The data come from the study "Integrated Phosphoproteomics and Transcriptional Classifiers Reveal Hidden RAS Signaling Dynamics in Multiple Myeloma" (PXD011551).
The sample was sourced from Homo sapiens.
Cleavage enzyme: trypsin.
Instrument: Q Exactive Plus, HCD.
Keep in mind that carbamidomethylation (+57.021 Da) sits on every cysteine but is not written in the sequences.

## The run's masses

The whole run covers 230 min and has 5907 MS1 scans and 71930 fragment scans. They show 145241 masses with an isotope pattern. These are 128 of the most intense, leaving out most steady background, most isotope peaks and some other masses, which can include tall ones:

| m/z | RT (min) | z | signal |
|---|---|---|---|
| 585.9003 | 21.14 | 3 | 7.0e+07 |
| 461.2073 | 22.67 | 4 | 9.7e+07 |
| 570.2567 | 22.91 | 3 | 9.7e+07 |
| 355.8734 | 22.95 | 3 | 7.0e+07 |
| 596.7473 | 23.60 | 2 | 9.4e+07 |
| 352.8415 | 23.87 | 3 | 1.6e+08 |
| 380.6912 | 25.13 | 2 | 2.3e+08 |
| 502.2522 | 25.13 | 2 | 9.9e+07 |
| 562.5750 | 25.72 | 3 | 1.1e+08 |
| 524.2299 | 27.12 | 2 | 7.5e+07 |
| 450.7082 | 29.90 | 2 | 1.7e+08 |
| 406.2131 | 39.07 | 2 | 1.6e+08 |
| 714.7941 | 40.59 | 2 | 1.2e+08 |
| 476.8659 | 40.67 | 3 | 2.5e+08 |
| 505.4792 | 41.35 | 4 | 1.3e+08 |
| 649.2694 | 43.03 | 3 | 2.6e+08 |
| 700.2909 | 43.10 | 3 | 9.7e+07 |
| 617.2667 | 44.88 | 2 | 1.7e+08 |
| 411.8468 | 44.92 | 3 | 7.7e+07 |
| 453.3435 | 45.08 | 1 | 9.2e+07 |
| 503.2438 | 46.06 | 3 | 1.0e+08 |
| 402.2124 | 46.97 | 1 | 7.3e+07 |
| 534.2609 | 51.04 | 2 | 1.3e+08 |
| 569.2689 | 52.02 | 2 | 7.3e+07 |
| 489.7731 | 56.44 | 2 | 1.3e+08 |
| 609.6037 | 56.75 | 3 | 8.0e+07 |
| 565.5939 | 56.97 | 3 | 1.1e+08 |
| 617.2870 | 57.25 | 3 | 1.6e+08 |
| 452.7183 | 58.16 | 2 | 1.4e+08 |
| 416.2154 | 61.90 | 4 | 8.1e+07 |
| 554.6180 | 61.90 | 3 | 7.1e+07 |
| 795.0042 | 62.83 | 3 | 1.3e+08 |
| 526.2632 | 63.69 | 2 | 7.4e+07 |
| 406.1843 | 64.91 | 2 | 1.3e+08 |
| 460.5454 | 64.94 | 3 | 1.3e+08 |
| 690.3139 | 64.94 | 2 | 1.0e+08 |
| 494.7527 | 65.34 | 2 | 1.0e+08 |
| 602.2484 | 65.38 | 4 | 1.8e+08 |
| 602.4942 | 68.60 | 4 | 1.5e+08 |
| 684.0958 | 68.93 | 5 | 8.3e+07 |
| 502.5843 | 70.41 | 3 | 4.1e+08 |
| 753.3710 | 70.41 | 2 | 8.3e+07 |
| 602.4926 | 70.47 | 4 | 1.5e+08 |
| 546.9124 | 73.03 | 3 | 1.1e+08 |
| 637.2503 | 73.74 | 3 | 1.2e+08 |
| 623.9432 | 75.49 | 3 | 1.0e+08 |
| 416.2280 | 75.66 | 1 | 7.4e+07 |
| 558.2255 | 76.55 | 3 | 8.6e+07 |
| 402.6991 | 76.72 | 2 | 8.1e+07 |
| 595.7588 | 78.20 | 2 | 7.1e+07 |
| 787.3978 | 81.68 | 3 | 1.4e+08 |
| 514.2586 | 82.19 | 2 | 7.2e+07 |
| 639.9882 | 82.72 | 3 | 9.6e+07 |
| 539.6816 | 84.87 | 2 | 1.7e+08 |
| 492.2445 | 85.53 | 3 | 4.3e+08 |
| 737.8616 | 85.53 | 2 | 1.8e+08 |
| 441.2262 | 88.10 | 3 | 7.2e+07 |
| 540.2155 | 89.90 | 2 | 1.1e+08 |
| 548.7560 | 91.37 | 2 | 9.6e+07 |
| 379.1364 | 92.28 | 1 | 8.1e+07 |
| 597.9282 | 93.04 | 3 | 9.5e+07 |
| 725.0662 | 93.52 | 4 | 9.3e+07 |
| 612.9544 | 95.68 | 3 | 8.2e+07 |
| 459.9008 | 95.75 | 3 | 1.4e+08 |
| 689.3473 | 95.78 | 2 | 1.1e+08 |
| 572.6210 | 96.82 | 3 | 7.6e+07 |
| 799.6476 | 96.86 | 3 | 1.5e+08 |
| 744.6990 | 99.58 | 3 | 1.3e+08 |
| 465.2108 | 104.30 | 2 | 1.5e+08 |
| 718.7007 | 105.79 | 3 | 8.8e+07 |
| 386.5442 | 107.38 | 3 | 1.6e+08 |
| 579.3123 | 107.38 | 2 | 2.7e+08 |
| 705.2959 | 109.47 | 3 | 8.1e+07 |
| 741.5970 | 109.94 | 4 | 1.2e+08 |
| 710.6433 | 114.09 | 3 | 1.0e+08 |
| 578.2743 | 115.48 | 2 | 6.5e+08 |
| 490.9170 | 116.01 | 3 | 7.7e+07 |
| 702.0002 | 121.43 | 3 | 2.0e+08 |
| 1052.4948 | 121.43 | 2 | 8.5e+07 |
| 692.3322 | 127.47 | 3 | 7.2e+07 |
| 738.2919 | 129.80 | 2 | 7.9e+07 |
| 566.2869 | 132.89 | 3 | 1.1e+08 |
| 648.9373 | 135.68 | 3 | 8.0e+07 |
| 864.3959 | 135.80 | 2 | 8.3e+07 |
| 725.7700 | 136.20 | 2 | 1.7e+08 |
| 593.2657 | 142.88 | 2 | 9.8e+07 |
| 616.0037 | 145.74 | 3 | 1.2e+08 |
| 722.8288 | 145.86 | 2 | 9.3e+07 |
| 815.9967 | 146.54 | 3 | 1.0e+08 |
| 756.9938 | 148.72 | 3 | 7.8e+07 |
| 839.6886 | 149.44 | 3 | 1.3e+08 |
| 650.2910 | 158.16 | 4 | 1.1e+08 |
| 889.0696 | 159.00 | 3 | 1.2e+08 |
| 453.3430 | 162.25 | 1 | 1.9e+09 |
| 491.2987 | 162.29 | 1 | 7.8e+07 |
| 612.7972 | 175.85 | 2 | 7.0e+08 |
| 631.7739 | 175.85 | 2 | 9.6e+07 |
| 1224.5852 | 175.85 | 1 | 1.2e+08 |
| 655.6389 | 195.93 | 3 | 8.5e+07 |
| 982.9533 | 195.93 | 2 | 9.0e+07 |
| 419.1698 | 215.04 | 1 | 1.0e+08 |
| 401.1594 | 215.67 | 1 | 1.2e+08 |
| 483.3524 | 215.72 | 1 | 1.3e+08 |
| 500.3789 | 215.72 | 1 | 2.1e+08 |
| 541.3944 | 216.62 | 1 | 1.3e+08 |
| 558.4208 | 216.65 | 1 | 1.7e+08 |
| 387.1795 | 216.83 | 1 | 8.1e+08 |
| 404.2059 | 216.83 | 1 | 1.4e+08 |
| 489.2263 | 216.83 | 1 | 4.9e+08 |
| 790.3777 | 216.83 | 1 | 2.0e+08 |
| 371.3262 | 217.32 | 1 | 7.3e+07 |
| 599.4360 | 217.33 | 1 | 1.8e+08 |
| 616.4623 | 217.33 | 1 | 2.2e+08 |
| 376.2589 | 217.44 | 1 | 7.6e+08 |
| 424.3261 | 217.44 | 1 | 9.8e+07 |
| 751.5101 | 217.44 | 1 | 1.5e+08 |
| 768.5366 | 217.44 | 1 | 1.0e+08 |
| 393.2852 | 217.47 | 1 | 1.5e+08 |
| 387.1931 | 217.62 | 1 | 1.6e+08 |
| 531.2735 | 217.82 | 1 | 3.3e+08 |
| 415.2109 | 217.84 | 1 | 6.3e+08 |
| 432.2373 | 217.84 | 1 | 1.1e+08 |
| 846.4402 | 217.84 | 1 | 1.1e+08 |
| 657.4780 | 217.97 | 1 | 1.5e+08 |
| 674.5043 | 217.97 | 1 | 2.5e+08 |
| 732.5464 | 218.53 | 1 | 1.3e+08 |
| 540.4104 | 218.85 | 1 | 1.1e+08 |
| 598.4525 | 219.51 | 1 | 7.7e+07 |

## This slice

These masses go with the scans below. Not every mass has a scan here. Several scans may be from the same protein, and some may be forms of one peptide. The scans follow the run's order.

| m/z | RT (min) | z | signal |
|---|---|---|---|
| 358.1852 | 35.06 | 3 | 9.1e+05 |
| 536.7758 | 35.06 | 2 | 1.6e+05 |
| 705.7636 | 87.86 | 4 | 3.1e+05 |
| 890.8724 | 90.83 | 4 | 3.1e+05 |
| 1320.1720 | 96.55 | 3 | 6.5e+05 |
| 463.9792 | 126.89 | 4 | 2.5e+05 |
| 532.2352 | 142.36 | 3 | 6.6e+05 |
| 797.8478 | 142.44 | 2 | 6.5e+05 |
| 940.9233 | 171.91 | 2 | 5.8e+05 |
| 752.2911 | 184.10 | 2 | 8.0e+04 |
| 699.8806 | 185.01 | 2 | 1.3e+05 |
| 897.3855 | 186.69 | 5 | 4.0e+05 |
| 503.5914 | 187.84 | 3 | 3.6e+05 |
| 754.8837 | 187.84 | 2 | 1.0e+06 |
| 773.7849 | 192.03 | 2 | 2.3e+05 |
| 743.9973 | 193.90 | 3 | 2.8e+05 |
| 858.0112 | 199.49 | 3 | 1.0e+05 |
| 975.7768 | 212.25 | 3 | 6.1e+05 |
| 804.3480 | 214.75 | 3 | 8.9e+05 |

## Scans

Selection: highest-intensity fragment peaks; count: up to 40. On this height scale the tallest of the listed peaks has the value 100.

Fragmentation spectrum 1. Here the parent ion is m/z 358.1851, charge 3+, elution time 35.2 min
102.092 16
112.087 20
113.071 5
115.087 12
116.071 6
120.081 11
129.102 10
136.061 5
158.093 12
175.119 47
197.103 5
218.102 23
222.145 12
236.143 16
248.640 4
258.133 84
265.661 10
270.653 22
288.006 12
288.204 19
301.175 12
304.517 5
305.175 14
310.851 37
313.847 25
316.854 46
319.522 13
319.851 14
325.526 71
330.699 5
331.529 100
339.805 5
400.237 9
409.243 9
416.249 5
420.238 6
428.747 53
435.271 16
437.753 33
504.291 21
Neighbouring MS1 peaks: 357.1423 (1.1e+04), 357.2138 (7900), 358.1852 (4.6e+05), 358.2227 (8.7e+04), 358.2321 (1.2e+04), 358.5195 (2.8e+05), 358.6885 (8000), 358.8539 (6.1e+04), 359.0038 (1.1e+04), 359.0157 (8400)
Peak identities: 325.526 (p-H3PO4+++); 175.119 (y1); 270.653 (b5-H3PO4++); 504.291 (y4-H3PO4); 112.087 (imm R-NH3); 288.204 (y2); 236.143 (b4++); 435.271 (y3); 158.093 (b3++); 120.081 (imm F); 330.699 (y5-H3PO4++)
Proposed sequence: TGRRS[Phospho]FLR
P(correct): 90%
Alternatives: T[Phospho]GRRSFLR [5%]
The peaks do not settle the modification site.
From: Solute carrier family 2, facilitated glucose transporter member 6 (SLC2A6, Q9UGQ3)

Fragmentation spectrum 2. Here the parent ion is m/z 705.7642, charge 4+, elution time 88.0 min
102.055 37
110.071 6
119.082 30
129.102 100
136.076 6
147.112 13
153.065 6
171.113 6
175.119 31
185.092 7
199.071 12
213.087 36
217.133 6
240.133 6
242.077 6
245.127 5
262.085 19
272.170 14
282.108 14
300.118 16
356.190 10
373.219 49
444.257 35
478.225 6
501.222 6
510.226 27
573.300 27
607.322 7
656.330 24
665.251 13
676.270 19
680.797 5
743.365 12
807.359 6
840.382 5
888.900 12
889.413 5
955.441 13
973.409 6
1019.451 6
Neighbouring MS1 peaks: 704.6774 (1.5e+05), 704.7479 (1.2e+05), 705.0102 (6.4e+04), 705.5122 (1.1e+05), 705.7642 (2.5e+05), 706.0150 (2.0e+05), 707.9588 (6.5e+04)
Peak identities: 373.219 (y3); 102.055 (imm E); 444.257 (y4); 175.119 (y1); 573.300 (y5); 510.226 (y9++); 676.270 (b5); 262.085 (b2); 300.118 (int(PDS)); 282.108 (int(PDS-H2O)); 955.441 (y9-CH4SO); 665.251 (b12-H3PO4++); 743.365 (y7-CH4SO); 356.190 (y3-NH3); 501.222 (y9-H2O++); 807.359 (y7); 1019.451 (y9); 478.225 (y9-CH4SO++); 973.409 (b8)
Proposed sequence: TCEERPAEDGS[Phospho]DEEDPDSM[Oxidation]EAPTR at M+1
P(correct): 90%
From: WD repeat-containing protein 55 (WDR55, Q9H6Y2)

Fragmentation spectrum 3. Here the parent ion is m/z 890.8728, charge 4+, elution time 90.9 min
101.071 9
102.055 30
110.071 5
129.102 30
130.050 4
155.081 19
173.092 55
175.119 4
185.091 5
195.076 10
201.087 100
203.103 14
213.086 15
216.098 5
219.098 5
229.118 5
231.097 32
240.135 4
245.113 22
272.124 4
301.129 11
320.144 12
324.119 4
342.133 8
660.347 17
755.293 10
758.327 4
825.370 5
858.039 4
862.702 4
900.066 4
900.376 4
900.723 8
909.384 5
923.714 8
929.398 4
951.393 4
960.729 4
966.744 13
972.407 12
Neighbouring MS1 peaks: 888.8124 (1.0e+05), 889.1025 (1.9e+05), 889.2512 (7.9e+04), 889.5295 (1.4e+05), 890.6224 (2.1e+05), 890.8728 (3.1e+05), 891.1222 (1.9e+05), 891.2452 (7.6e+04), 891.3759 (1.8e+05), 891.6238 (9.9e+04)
Peak identities: 201.087 (b2); 173.092 (a2); 102.055 (imm E); 972.407 (b18++); 320.144 (y3); 755.293 (b8); 101.071 (imm Q); 216.098 (int(AGS)); 110.071 (imm H); 219.098 (y2); 272.124 (b3); 758.327 (b21+++)
Proposed sequence: AEASSGDHPTDTEMKEEQKSNTAGSQS[Phospho]QVETEA at M+1
P(correct): 15%
Alternatives: AEASSGDHPTDTEMKEEQKSNTAGS[Phospho]QSQVETEA at M+1 [15%]; AEASSGDHPTDTEMKEEQKS[Phospho]NTAGSQSQVETEA at M+1 [10%]; AEASSGDHPTDTEMKEEQKSNT[Phospho]AGSQSQVETEA at M+1 [10%]
The peaks do not settle the modification site.
From: Peptidyl-prolyl cis-trans isomerase FKBP4 (FKBP4, Q02790), if the peptide is right

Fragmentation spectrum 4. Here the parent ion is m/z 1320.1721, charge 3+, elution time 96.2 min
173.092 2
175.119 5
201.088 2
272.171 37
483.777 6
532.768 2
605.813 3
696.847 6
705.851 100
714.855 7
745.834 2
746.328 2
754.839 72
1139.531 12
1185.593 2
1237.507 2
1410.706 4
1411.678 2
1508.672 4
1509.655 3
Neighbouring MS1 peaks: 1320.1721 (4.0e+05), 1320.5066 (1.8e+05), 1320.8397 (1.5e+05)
Peak identities: none made
Proposed sequence: no confident match

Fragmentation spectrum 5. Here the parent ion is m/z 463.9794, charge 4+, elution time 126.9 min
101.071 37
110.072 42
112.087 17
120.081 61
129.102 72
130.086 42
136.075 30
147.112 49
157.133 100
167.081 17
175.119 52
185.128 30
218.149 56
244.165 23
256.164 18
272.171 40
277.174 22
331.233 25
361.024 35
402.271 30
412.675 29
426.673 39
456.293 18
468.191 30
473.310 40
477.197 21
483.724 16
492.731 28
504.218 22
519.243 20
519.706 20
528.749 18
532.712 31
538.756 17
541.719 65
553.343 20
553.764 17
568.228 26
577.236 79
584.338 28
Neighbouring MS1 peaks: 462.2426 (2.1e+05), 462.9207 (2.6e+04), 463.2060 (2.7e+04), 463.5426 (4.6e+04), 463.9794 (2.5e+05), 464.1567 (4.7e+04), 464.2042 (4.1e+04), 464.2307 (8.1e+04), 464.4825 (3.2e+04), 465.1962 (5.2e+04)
Peak identities: 157.133 (int(AL-CO)); 577.236 (b9++); 129.102 (y1-H2O); 541.719 (b8++); 218.149 (y2); 147.112 (y1); 130.086 (y1-NH3); 110.072 (imm H); 473.310 (y5); 426.673 (b6++); 101.071 (imm Q); 532.712 (b8-H2O++); 402.271 (y4); 136.075 (imm Y); 185.128 (int(AL)); 468.191 (b7-H2O++); 492.731 (b8-H3PO4++); 584.338 (y6-NH3); 568.228 (b9-H2O++); 331.233 (y3); 504.218 (b4-H3PO4); 477.197 (b7++); 256.164 (int(AAL)); 112.087 (imm R-NH3)
Proposed sequence: YRS[Phospho]DIHTEAVQAALAK
P(correct): 95%
From: Disco-interacting protein 2 homolog B (DIP2B, Q9P265)

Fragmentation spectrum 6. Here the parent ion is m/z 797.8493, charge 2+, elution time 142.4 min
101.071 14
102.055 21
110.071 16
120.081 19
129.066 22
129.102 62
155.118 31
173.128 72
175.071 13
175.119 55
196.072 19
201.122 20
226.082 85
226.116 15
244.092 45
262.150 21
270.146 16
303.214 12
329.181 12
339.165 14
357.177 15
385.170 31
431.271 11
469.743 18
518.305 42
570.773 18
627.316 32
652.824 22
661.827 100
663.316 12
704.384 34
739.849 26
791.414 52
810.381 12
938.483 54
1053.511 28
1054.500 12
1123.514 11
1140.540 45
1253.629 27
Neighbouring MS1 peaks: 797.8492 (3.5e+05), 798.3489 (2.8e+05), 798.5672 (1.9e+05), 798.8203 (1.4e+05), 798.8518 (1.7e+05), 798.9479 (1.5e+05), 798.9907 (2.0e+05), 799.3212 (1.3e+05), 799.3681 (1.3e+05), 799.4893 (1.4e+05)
Peak identities: 661.827 (y11-H3PO4++); 173.128 (int(LS-CO)); 129.102 (y1-H2O); 938.483 (y7); 791.414 (y6); 1140.540 (y9); 244.092 (b3-H3PO4); 518.305 (y4); 704.384 (y5); 627.316 (y10++); 1053.511 (y8); 1253.629 (y10); 201.122 (int(LS)); 120.081 (imm F); 570.773 (y9++); 469.743 (y7++); 357.177 (b4-H3PO4); 101.071 (imm Q); 175.071 (b2); 303.214 (y2); 431.271 (y3); 1123.514 (y9-NH3)
Proposed sequence: SSS[Phospho]LSDFSWSQRK
P(correct): 99%
From: Cytohesin-interacting protein (CYTIP, O60759)

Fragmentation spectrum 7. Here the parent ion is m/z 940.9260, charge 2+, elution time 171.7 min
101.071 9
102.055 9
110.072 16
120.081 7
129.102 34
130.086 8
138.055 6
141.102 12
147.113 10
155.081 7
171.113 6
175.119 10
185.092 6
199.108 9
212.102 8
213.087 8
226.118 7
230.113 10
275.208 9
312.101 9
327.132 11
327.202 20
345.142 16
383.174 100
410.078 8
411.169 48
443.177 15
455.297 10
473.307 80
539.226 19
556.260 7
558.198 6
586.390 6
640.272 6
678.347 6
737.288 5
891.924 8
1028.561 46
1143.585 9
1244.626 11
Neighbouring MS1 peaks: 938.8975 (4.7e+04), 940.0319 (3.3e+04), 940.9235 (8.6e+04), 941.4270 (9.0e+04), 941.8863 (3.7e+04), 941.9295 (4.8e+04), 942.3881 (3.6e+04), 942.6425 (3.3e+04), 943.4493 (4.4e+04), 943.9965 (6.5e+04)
Peak identities: none made
Proposed sequence: no peptide assigned

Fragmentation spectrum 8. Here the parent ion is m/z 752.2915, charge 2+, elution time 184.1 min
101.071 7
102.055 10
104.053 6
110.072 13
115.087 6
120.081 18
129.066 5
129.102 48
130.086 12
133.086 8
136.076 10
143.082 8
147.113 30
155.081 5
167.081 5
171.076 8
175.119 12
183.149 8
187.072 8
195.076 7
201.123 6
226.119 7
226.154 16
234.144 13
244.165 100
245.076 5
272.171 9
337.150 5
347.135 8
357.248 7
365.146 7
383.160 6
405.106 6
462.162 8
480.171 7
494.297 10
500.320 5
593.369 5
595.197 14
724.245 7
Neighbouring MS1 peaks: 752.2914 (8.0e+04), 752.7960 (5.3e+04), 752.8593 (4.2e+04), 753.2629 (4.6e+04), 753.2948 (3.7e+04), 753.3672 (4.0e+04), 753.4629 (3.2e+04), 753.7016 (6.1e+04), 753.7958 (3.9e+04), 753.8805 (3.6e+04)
Peak identities: 244.165 (y2); 129.102 (y1-H2O); 147.113 (y1); 120.081 (imm F); 226.154 (y2-H2O); 130.086 (y1-NH3); 102.055 (imm E); 357.248 (y3); 195.076 (b2-H2O); 101.071 (imm Q); 383.160 (b4-H3PO4); 405.106 (int(DEC))
Proposed sequence: [Gln->pyro-Glu]-QTST[Phospho]DDECFIPK
P(correct): 35%
Alternatives: [Gln->pyro-Glu]-QT[Phospho]STDDECFIPK [30%]; [Gln->pyro-Glu]-QTS[Phospho]TDDECFIPK [25%]
The peaks do not settle the modification site.
From: Cytohesin-interacting protein (CYTIP, O60759)

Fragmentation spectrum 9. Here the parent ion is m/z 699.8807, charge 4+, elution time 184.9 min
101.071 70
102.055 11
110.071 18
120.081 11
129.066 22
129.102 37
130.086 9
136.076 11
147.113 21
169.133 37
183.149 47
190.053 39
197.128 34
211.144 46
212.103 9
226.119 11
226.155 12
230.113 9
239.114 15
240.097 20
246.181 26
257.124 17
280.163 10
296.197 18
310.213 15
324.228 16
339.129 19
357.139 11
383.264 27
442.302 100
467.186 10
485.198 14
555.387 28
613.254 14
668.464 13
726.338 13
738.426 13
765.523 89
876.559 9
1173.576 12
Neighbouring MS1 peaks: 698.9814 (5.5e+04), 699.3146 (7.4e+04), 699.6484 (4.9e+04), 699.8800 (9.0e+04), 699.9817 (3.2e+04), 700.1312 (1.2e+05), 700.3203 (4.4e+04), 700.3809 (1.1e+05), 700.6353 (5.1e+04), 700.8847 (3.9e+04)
Peak identities: 442.302 (y4); 765.523 (y7); 101.071 (imm Q); 129.102 (y1-H2O); 555.387 (y5); 383.264 (y7++); 246.181 (y2); 147.113 (y1); 296.197 (int(PVV)); 324.228 (int(PIL)); 310.213 (int(PLV)); 485.198 (b5-H2O); 613.254 (b6-H2O); 726.338 (b7-H2O); 668.464 (y6); 102.055 (a1); 357.139 (b4-H2O); 130.086 (y1-NH3); 876.559 (y8-NH3)
Proposed sequence: EGSTQQLQTTS[Phospho]PKPLVQQPILPVVK
P(correct): 55%
Alternatives: EGS[Phospho]TQQLQTTSPKPLVQQPILPVVK [10%]; EGSTQQLQTT[Phospho]SPKPLVQQPILPVVK [10%]; EGSTQQLQT[Phospho]TSPKPLVQQPILPVVK [10%]
The peaks do not settle the modification site.
From: Isoform 3 of RNA-binding protein 26 (RBM26, Q5T8P6-3)

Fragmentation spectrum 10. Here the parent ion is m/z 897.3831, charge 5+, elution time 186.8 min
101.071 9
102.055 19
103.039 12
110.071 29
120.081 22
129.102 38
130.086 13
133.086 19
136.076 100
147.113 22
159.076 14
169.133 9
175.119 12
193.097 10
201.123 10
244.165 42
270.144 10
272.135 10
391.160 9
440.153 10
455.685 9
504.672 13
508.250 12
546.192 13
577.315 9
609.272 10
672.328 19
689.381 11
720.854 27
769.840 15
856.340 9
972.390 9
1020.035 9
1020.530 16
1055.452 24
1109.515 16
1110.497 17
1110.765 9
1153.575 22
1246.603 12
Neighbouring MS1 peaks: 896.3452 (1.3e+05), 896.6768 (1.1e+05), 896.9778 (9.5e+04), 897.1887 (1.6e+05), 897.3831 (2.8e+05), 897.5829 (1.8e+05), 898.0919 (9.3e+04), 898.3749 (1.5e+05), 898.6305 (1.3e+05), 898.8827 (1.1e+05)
Peak identities: 136.076 (imm Y); 129.102 (y1-H2O); 110.071 (imm H); 120.081 (imm F); 147.113 (y1); 102.055 (imm E); 504.672 (b8++); 130.086 (y1-NH3); 546.192 (b9-H2O++); 440.153 (b7++); 272.135 (b2); 101.071 (imm Q); 391.160 (b7-H3PO4++); 455.685 (b8-H3PO4++)
Proposed sequence: RDSSS[Phospho]HEETPGSHPLYGHGECKWPGCETLCEDLGQFIK at M+2
P(correct): 15%
Alternatives: RDS[Phospho]SSHEETPGSHPLYGHGECKWPGCETLCEDLGQFIK at M+2 [15%]; RDSS[Phospho]SHEETPGSHPLYGHGECKWPGCETLCEDLGQFIK at M+2 [15%]; RDS[Phospho]SSHEETPGSHPLYGHGECKWPGCETLCEDLGQ[Deamidated]FIK at M+1 [15%]
From: Forkhead box protein P4 (FOXP4, Q8IVH2), if the peptide is right

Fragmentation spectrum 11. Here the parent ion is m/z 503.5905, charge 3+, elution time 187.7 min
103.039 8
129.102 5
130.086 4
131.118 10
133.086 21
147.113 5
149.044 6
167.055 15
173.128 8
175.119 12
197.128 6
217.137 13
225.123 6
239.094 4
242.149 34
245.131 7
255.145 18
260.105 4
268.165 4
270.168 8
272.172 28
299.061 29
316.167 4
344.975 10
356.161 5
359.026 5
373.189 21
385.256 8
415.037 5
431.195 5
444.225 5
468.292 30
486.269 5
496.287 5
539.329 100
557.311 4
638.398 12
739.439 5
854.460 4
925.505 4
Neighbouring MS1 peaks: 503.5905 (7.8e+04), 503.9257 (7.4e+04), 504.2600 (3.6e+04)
Peak identities: 539.329 (y5-H3PO4); 242.149 (b2); 468.292 (y4-H3PO4); 272.172 (y2); 373.189 (b3); 255.145 (y2-NH3); 217.137 (int(ML-CO)); 638.398 (y6-H3PO4); 175.119 (y1); 385.256 (y3); 270.168 (y5-H3PO4++); 245.131 (int(ML)); 225.123 (b2-NH3); 356.161 (b3-NH3); 739.439 (y7-H3PO4); 486.269 (b4); 431.195 (int(MLAD)); 444.225 (int(QMLA)); 260.105 (int(QM)); 925.505 (y9-H3PO4); 316.167 (int(MLA)); 557.311 (b5)
Proposed sequence: IQMLADTVAT[Phospho]LPR
P(correct): 99%
From: Cytohesin-interacting protein (CYTIP, O60759)

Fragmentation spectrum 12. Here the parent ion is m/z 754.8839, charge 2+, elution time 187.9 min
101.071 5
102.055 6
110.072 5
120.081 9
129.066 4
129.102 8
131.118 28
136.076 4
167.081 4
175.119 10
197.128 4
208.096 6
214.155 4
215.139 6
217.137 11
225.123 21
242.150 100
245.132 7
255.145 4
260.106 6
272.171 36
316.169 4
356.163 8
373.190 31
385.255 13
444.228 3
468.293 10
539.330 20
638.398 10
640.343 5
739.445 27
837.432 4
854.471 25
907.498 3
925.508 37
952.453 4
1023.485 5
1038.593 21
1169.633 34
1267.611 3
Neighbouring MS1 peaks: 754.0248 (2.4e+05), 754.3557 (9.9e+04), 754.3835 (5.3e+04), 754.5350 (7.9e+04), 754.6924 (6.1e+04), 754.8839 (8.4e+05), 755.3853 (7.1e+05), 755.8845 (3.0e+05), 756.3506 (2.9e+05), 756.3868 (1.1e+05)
Same neutral mass as scan 11, in a different charge state and at about the same time. The peaks in common include scan 11's b2, b3, y1, y2 and y3.
Peak identities: 242.150 (b2); 925.508 (y9-H3PO4); 272.171 (y2); 1169.633 (y11-H3PO4); 373.190 (b3); 739.445 (y7-H3PO4); 854.471 (y8-H3PO4); 1038.593 (y10-H3PO4); 225.123 (b2-NH3); 539.330 (y5-H3PO4); 385.255 (y3); 217.137 (int(ML-CO)); 468.293 (y4-H3PO4); 175.119 (y1); 638.398 (y6-H3PO4); 356.163 (b3-NH3); 245.132 (int(ML)); 260.106 (int(QM)); 1023.485 (y9); 101.071 (imm Q); 255.145 (y2-NH3); 316.169 (int(MLA)); 952.453 (y8); 214.155 (a2); 1267.611 (y11); 444.228 (int(QMLA))
Proposed sequence: IQMLADTVAT[Phospho]LPR
P(correct): 99%
From: Cytohesin-interacting protein (CYTIP, O60759)

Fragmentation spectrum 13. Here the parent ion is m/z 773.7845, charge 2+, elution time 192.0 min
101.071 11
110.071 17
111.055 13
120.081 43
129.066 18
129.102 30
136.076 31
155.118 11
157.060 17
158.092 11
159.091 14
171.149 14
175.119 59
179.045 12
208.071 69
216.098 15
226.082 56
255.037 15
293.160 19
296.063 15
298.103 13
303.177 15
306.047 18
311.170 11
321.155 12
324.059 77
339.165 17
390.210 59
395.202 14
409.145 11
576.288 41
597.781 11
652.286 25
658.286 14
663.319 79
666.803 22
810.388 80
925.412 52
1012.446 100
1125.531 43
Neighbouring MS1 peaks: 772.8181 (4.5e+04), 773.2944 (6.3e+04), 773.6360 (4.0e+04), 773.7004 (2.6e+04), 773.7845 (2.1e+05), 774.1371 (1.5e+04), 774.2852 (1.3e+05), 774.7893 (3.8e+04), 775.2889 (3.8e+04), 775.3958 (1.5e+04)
Peak identities: 1012.446 (y8); 810.388 (y6); 663.319 (y5); 324.059 (b3-H3PO4); 390.210 (y3); 175.119 (y1); 925.412 (y7); 120.081 (imm F); 1125.531 (y9); 576.288 (y4); 157.060 (b2-H3PO4); 216.098 (int(SQ)); 303.177 (y2); 255.037 (b2); 159.091 (imm W); 101.071 (imm Q); 597.781 (y10-H3PO4++); 158.092 (y1-NH3)
Proposed sequence: SS[Phospho]S[Phospho]LSDFSWSQR
P(correct): 65%
Alternatives: S[Phospho]SS[Phospho]LSDFSWSQR [30%]
The peaks do not settle the modification site.
From: Cytohesin-interacting protein (CYTIP, O60759)

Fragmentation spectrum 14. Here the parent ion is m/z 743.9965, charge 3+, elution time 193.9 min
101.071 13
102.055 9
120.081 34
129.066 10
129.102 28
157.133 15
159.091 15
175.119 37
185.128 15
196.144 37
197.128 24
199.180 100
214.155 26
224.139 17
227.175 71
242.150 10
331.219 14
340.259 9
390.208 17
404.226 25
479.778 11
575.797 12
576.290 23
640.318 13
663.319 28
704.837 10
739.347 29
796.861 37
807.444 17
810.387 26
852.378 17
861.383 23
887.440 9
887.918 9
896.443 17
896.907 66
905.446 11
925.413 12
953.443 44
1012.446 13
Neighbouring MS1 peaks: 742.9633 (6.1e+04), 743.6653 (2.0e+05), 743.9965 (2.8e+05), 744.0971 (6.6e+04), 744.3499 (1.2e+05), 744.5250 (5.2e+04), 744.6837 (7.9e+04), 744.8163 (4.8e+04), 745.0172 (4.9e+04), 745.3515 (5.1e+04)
Peak identities: 175.119 (y1); 120.081 (imm F); 663.319 (y5); 214.155 (a2); 810.387 (y6); 576.290 (y4); 390.208 (y3); 224.139 (b2-H2O); 159.091 (imm W); 1012.446 (y8); 101.071 (a1); 925.413 (y7); 242.150 (b2)
Proposed sequence: QLALTRSS[Phospho]S[Phospho]LSDFSWSQR at M+1
P(correct): 20%
Alternatives: QLALT[Phospho]RSSS[Phospho]LSDFSWSQR at M+1 [15%]; QLALTRS[Phospho]SS[Phospho]LSDFSWSQR at M+1 [15%]; QLALT[Phospho]RSS[Phospho]SLSDFSWSQR at M+1 [10%]
The peaks do not settle the modification site.
From: Cytohesin-interacting protein (CYTIP, O60759), if the peptide is right

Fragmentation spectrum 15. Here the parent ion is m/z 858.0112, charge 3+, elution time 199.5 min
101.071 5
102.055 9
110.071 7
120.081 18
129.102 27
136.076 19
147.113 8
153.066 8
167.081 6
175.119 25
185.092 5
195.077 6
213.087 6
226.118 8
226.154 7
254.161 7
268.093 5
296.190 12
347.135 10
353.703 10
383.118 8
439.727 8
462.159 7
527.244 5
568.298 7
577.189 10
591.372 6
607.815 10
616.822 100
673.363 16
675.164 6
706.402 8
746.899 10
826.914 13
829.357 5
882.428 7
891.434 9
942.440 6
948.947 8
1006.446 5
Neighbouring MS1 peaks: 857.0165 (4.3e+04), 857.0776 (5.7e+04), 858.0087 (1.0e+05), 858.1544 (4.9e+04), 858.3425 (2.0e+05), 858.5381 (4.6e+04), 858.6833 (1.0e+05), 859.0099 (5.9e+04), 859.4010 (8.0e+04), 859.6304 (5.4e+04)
Peak identities: 616.822 (y10++); 175.119 (y1); 120.081 (imm F); 673.363 (y11++); 826.914 (y13++); 296.190 (y4++); 746.899 (y12++); 353.703 (y5++); 607.815 (y10-H2O++); 102.055 (imm E); 891.434 (y14++); 439.727 (y7++); 706.402 (y5); 948.947 (y15++); 226.154 (int(PK)); 882.428 (y14-H2O++); 568.298 (y9++); 195.077 (b2-H2O); 591.372 (y4); 213.087 (b2); 101.071 (imm Q); 527.244 (int(PKEGD)); 185.092 (a2)
Proposed sequence: [Gln->pyro-Glu]-QTS[Phospho]T[Phospho]DDECFIPKEGDDFLRR
P(correct): 70%
Alternatives: [Gln->pyro-Glu]-QT[Phospho]S[Phospho]TDDECFIPKEGDDFLRR [15%]; [Gln->pyro-Glu]-QT[Phospho]ST[Phospho]DDECFIPKEGDDFLRR [10%]
The peaks do not settle the modification site.
From: Cytohesin-interacting protein (CYTIP, O60759)

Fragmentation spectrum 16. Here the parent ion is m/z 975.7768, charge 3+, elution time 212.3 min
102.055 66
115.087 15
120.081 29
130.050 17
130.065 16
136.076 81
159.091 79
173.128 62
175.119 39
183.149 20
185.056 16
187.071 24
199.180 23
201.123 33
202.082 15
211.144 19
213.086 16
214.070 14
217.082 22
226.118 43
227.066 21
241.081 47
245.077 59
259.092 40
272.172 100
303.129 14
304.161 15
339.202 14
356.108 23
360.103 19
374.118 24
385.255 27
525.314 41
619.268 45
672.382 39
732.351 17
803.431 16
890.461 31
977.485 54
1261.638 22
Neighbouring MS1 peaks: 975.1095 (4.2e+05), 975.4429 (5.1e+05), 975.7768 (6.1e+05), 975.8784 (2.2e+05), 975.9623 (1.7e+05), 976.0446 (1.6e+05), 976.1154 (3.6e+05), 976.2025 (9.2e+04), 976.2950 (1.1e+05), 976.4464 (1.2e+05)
Peak identities: 272.172 (y2); 159.091 (imm W); 102.055 (imm E); 173.128 (a2); 977.485 (y9-H3PO4); 525.314 (y5-H3PO4); 672.382 (y6-H3PO4); 175.119 (y1); 201.123 (b2); 890.461 (y8-H3PO4); 120.081 (imm F); 385.255 (y3); 187.071 (int(EG)); 1261.638 (y12-H3PO4); 183.149 (int(PL-CO)); 211.144 (int(PL)); 803.431 (y7-H3PO4); 202.082 (int(SN)); 303.129 (int(SNT))
Proposed sequence: SISNTSSGSMSPLWEGNLSSMFGT[Phospho]LPR at M+2
P(correct): 90%
From: Cytohesin-interacting protein (CYTIP, O60759)

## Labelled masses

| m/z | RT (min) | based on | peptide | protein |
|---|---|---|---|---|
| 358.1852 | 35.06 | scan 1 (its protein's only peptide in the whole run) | TGRRS[Phospho]FLR (site uncertain) | SLC2A6 (rests on one peptide) |
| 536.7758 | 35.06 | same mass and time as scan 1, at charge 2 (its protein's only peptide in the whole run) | TGRRS[Phospho]FLR (site uncertain) | SLC2A6 (rests on one peptide) |
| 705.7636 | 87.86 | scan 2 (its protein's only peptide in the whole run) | TCEERPAEDGS[Phospho]DEEDPDSM[Oxidation]EAPTR at M+1 | WDR55 (rests on one peptide) |
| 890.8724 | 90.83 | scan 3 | AEASSGDHPTDTEMKEEQKSNTAGSQS[Phospho]QVETEA at M+1 (only a guess) | FKBP4, if the peptide is right |
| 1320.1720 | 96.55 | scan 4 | unlabelled | - |
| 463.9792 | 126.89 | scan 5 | YRS[Phospho]DIHTEAVQAALAK | DIP2B |
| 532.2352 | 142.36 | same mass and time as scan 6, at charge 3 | SSS[Phospho]LSDFSWSQRK | CYTIP |
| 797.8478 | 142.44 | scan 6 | SSS[Phospho]LSDFSWSQRK | CYTIP |
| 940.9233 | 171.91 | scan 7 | unlabelled | - |
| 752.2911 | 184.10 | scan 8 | [Gln->pyro-Glu]-QTST[Phospho]DDECFIPK (site uncertain) | CYTIP |
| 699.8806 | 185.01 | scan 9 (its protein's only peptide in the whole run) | EGSTQQLQTTS[Phospho]PKPLVQQPILPVVK (site uncertain) | RBM26 (rests on one peptide) |
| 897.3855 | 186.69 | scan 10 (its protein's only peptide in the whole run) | RDSSS[Phospho]HEETPGSHPLYGHGECKWPGCETLCEDLGQFIK at M+2 (only a guess) | FOXP4, if the peptide is right (rests on one peptide) |
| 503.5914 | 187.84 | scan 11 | IQMLADTVAT[Phospho]LPR | CYTIP |
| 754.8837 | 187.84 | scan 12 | IQMLADTVAT[Phospho]LPR | CYTIP |
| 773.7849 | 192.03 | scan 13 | SS[Phospho]S[Phospho]LSDFSWSQR (site uncertain) | CYTIP |
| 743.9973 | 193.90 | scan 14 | QLALTRSS[Phospho]S[Phospho]LSDFSWSQR at M+1 (only a guess) | CYTIP, if the peptide is right |
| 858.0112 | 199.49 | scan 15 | [Gln->pyro-Glu]-QTS[Phospho]T[Phospho]DDECFIPKEGDDFLRR (site uncertain) | CYTIP |
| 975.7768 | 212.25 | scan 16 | SISNTSSGSMSPLWEGNLSSMFGT[Phospho]LPR at M+2 | CYTIP |
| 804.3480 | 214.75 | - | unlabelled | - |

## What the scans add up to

- Scans 6, 8, 11, 12, 13, 15 and 16: 6 peptides of Cytohesin-interacting protein (CYTIP, O60759). These scans cover residues 42-54, 64-76, 277-296 and 304-330 of its 359 residues. Scan 14 may belong here too.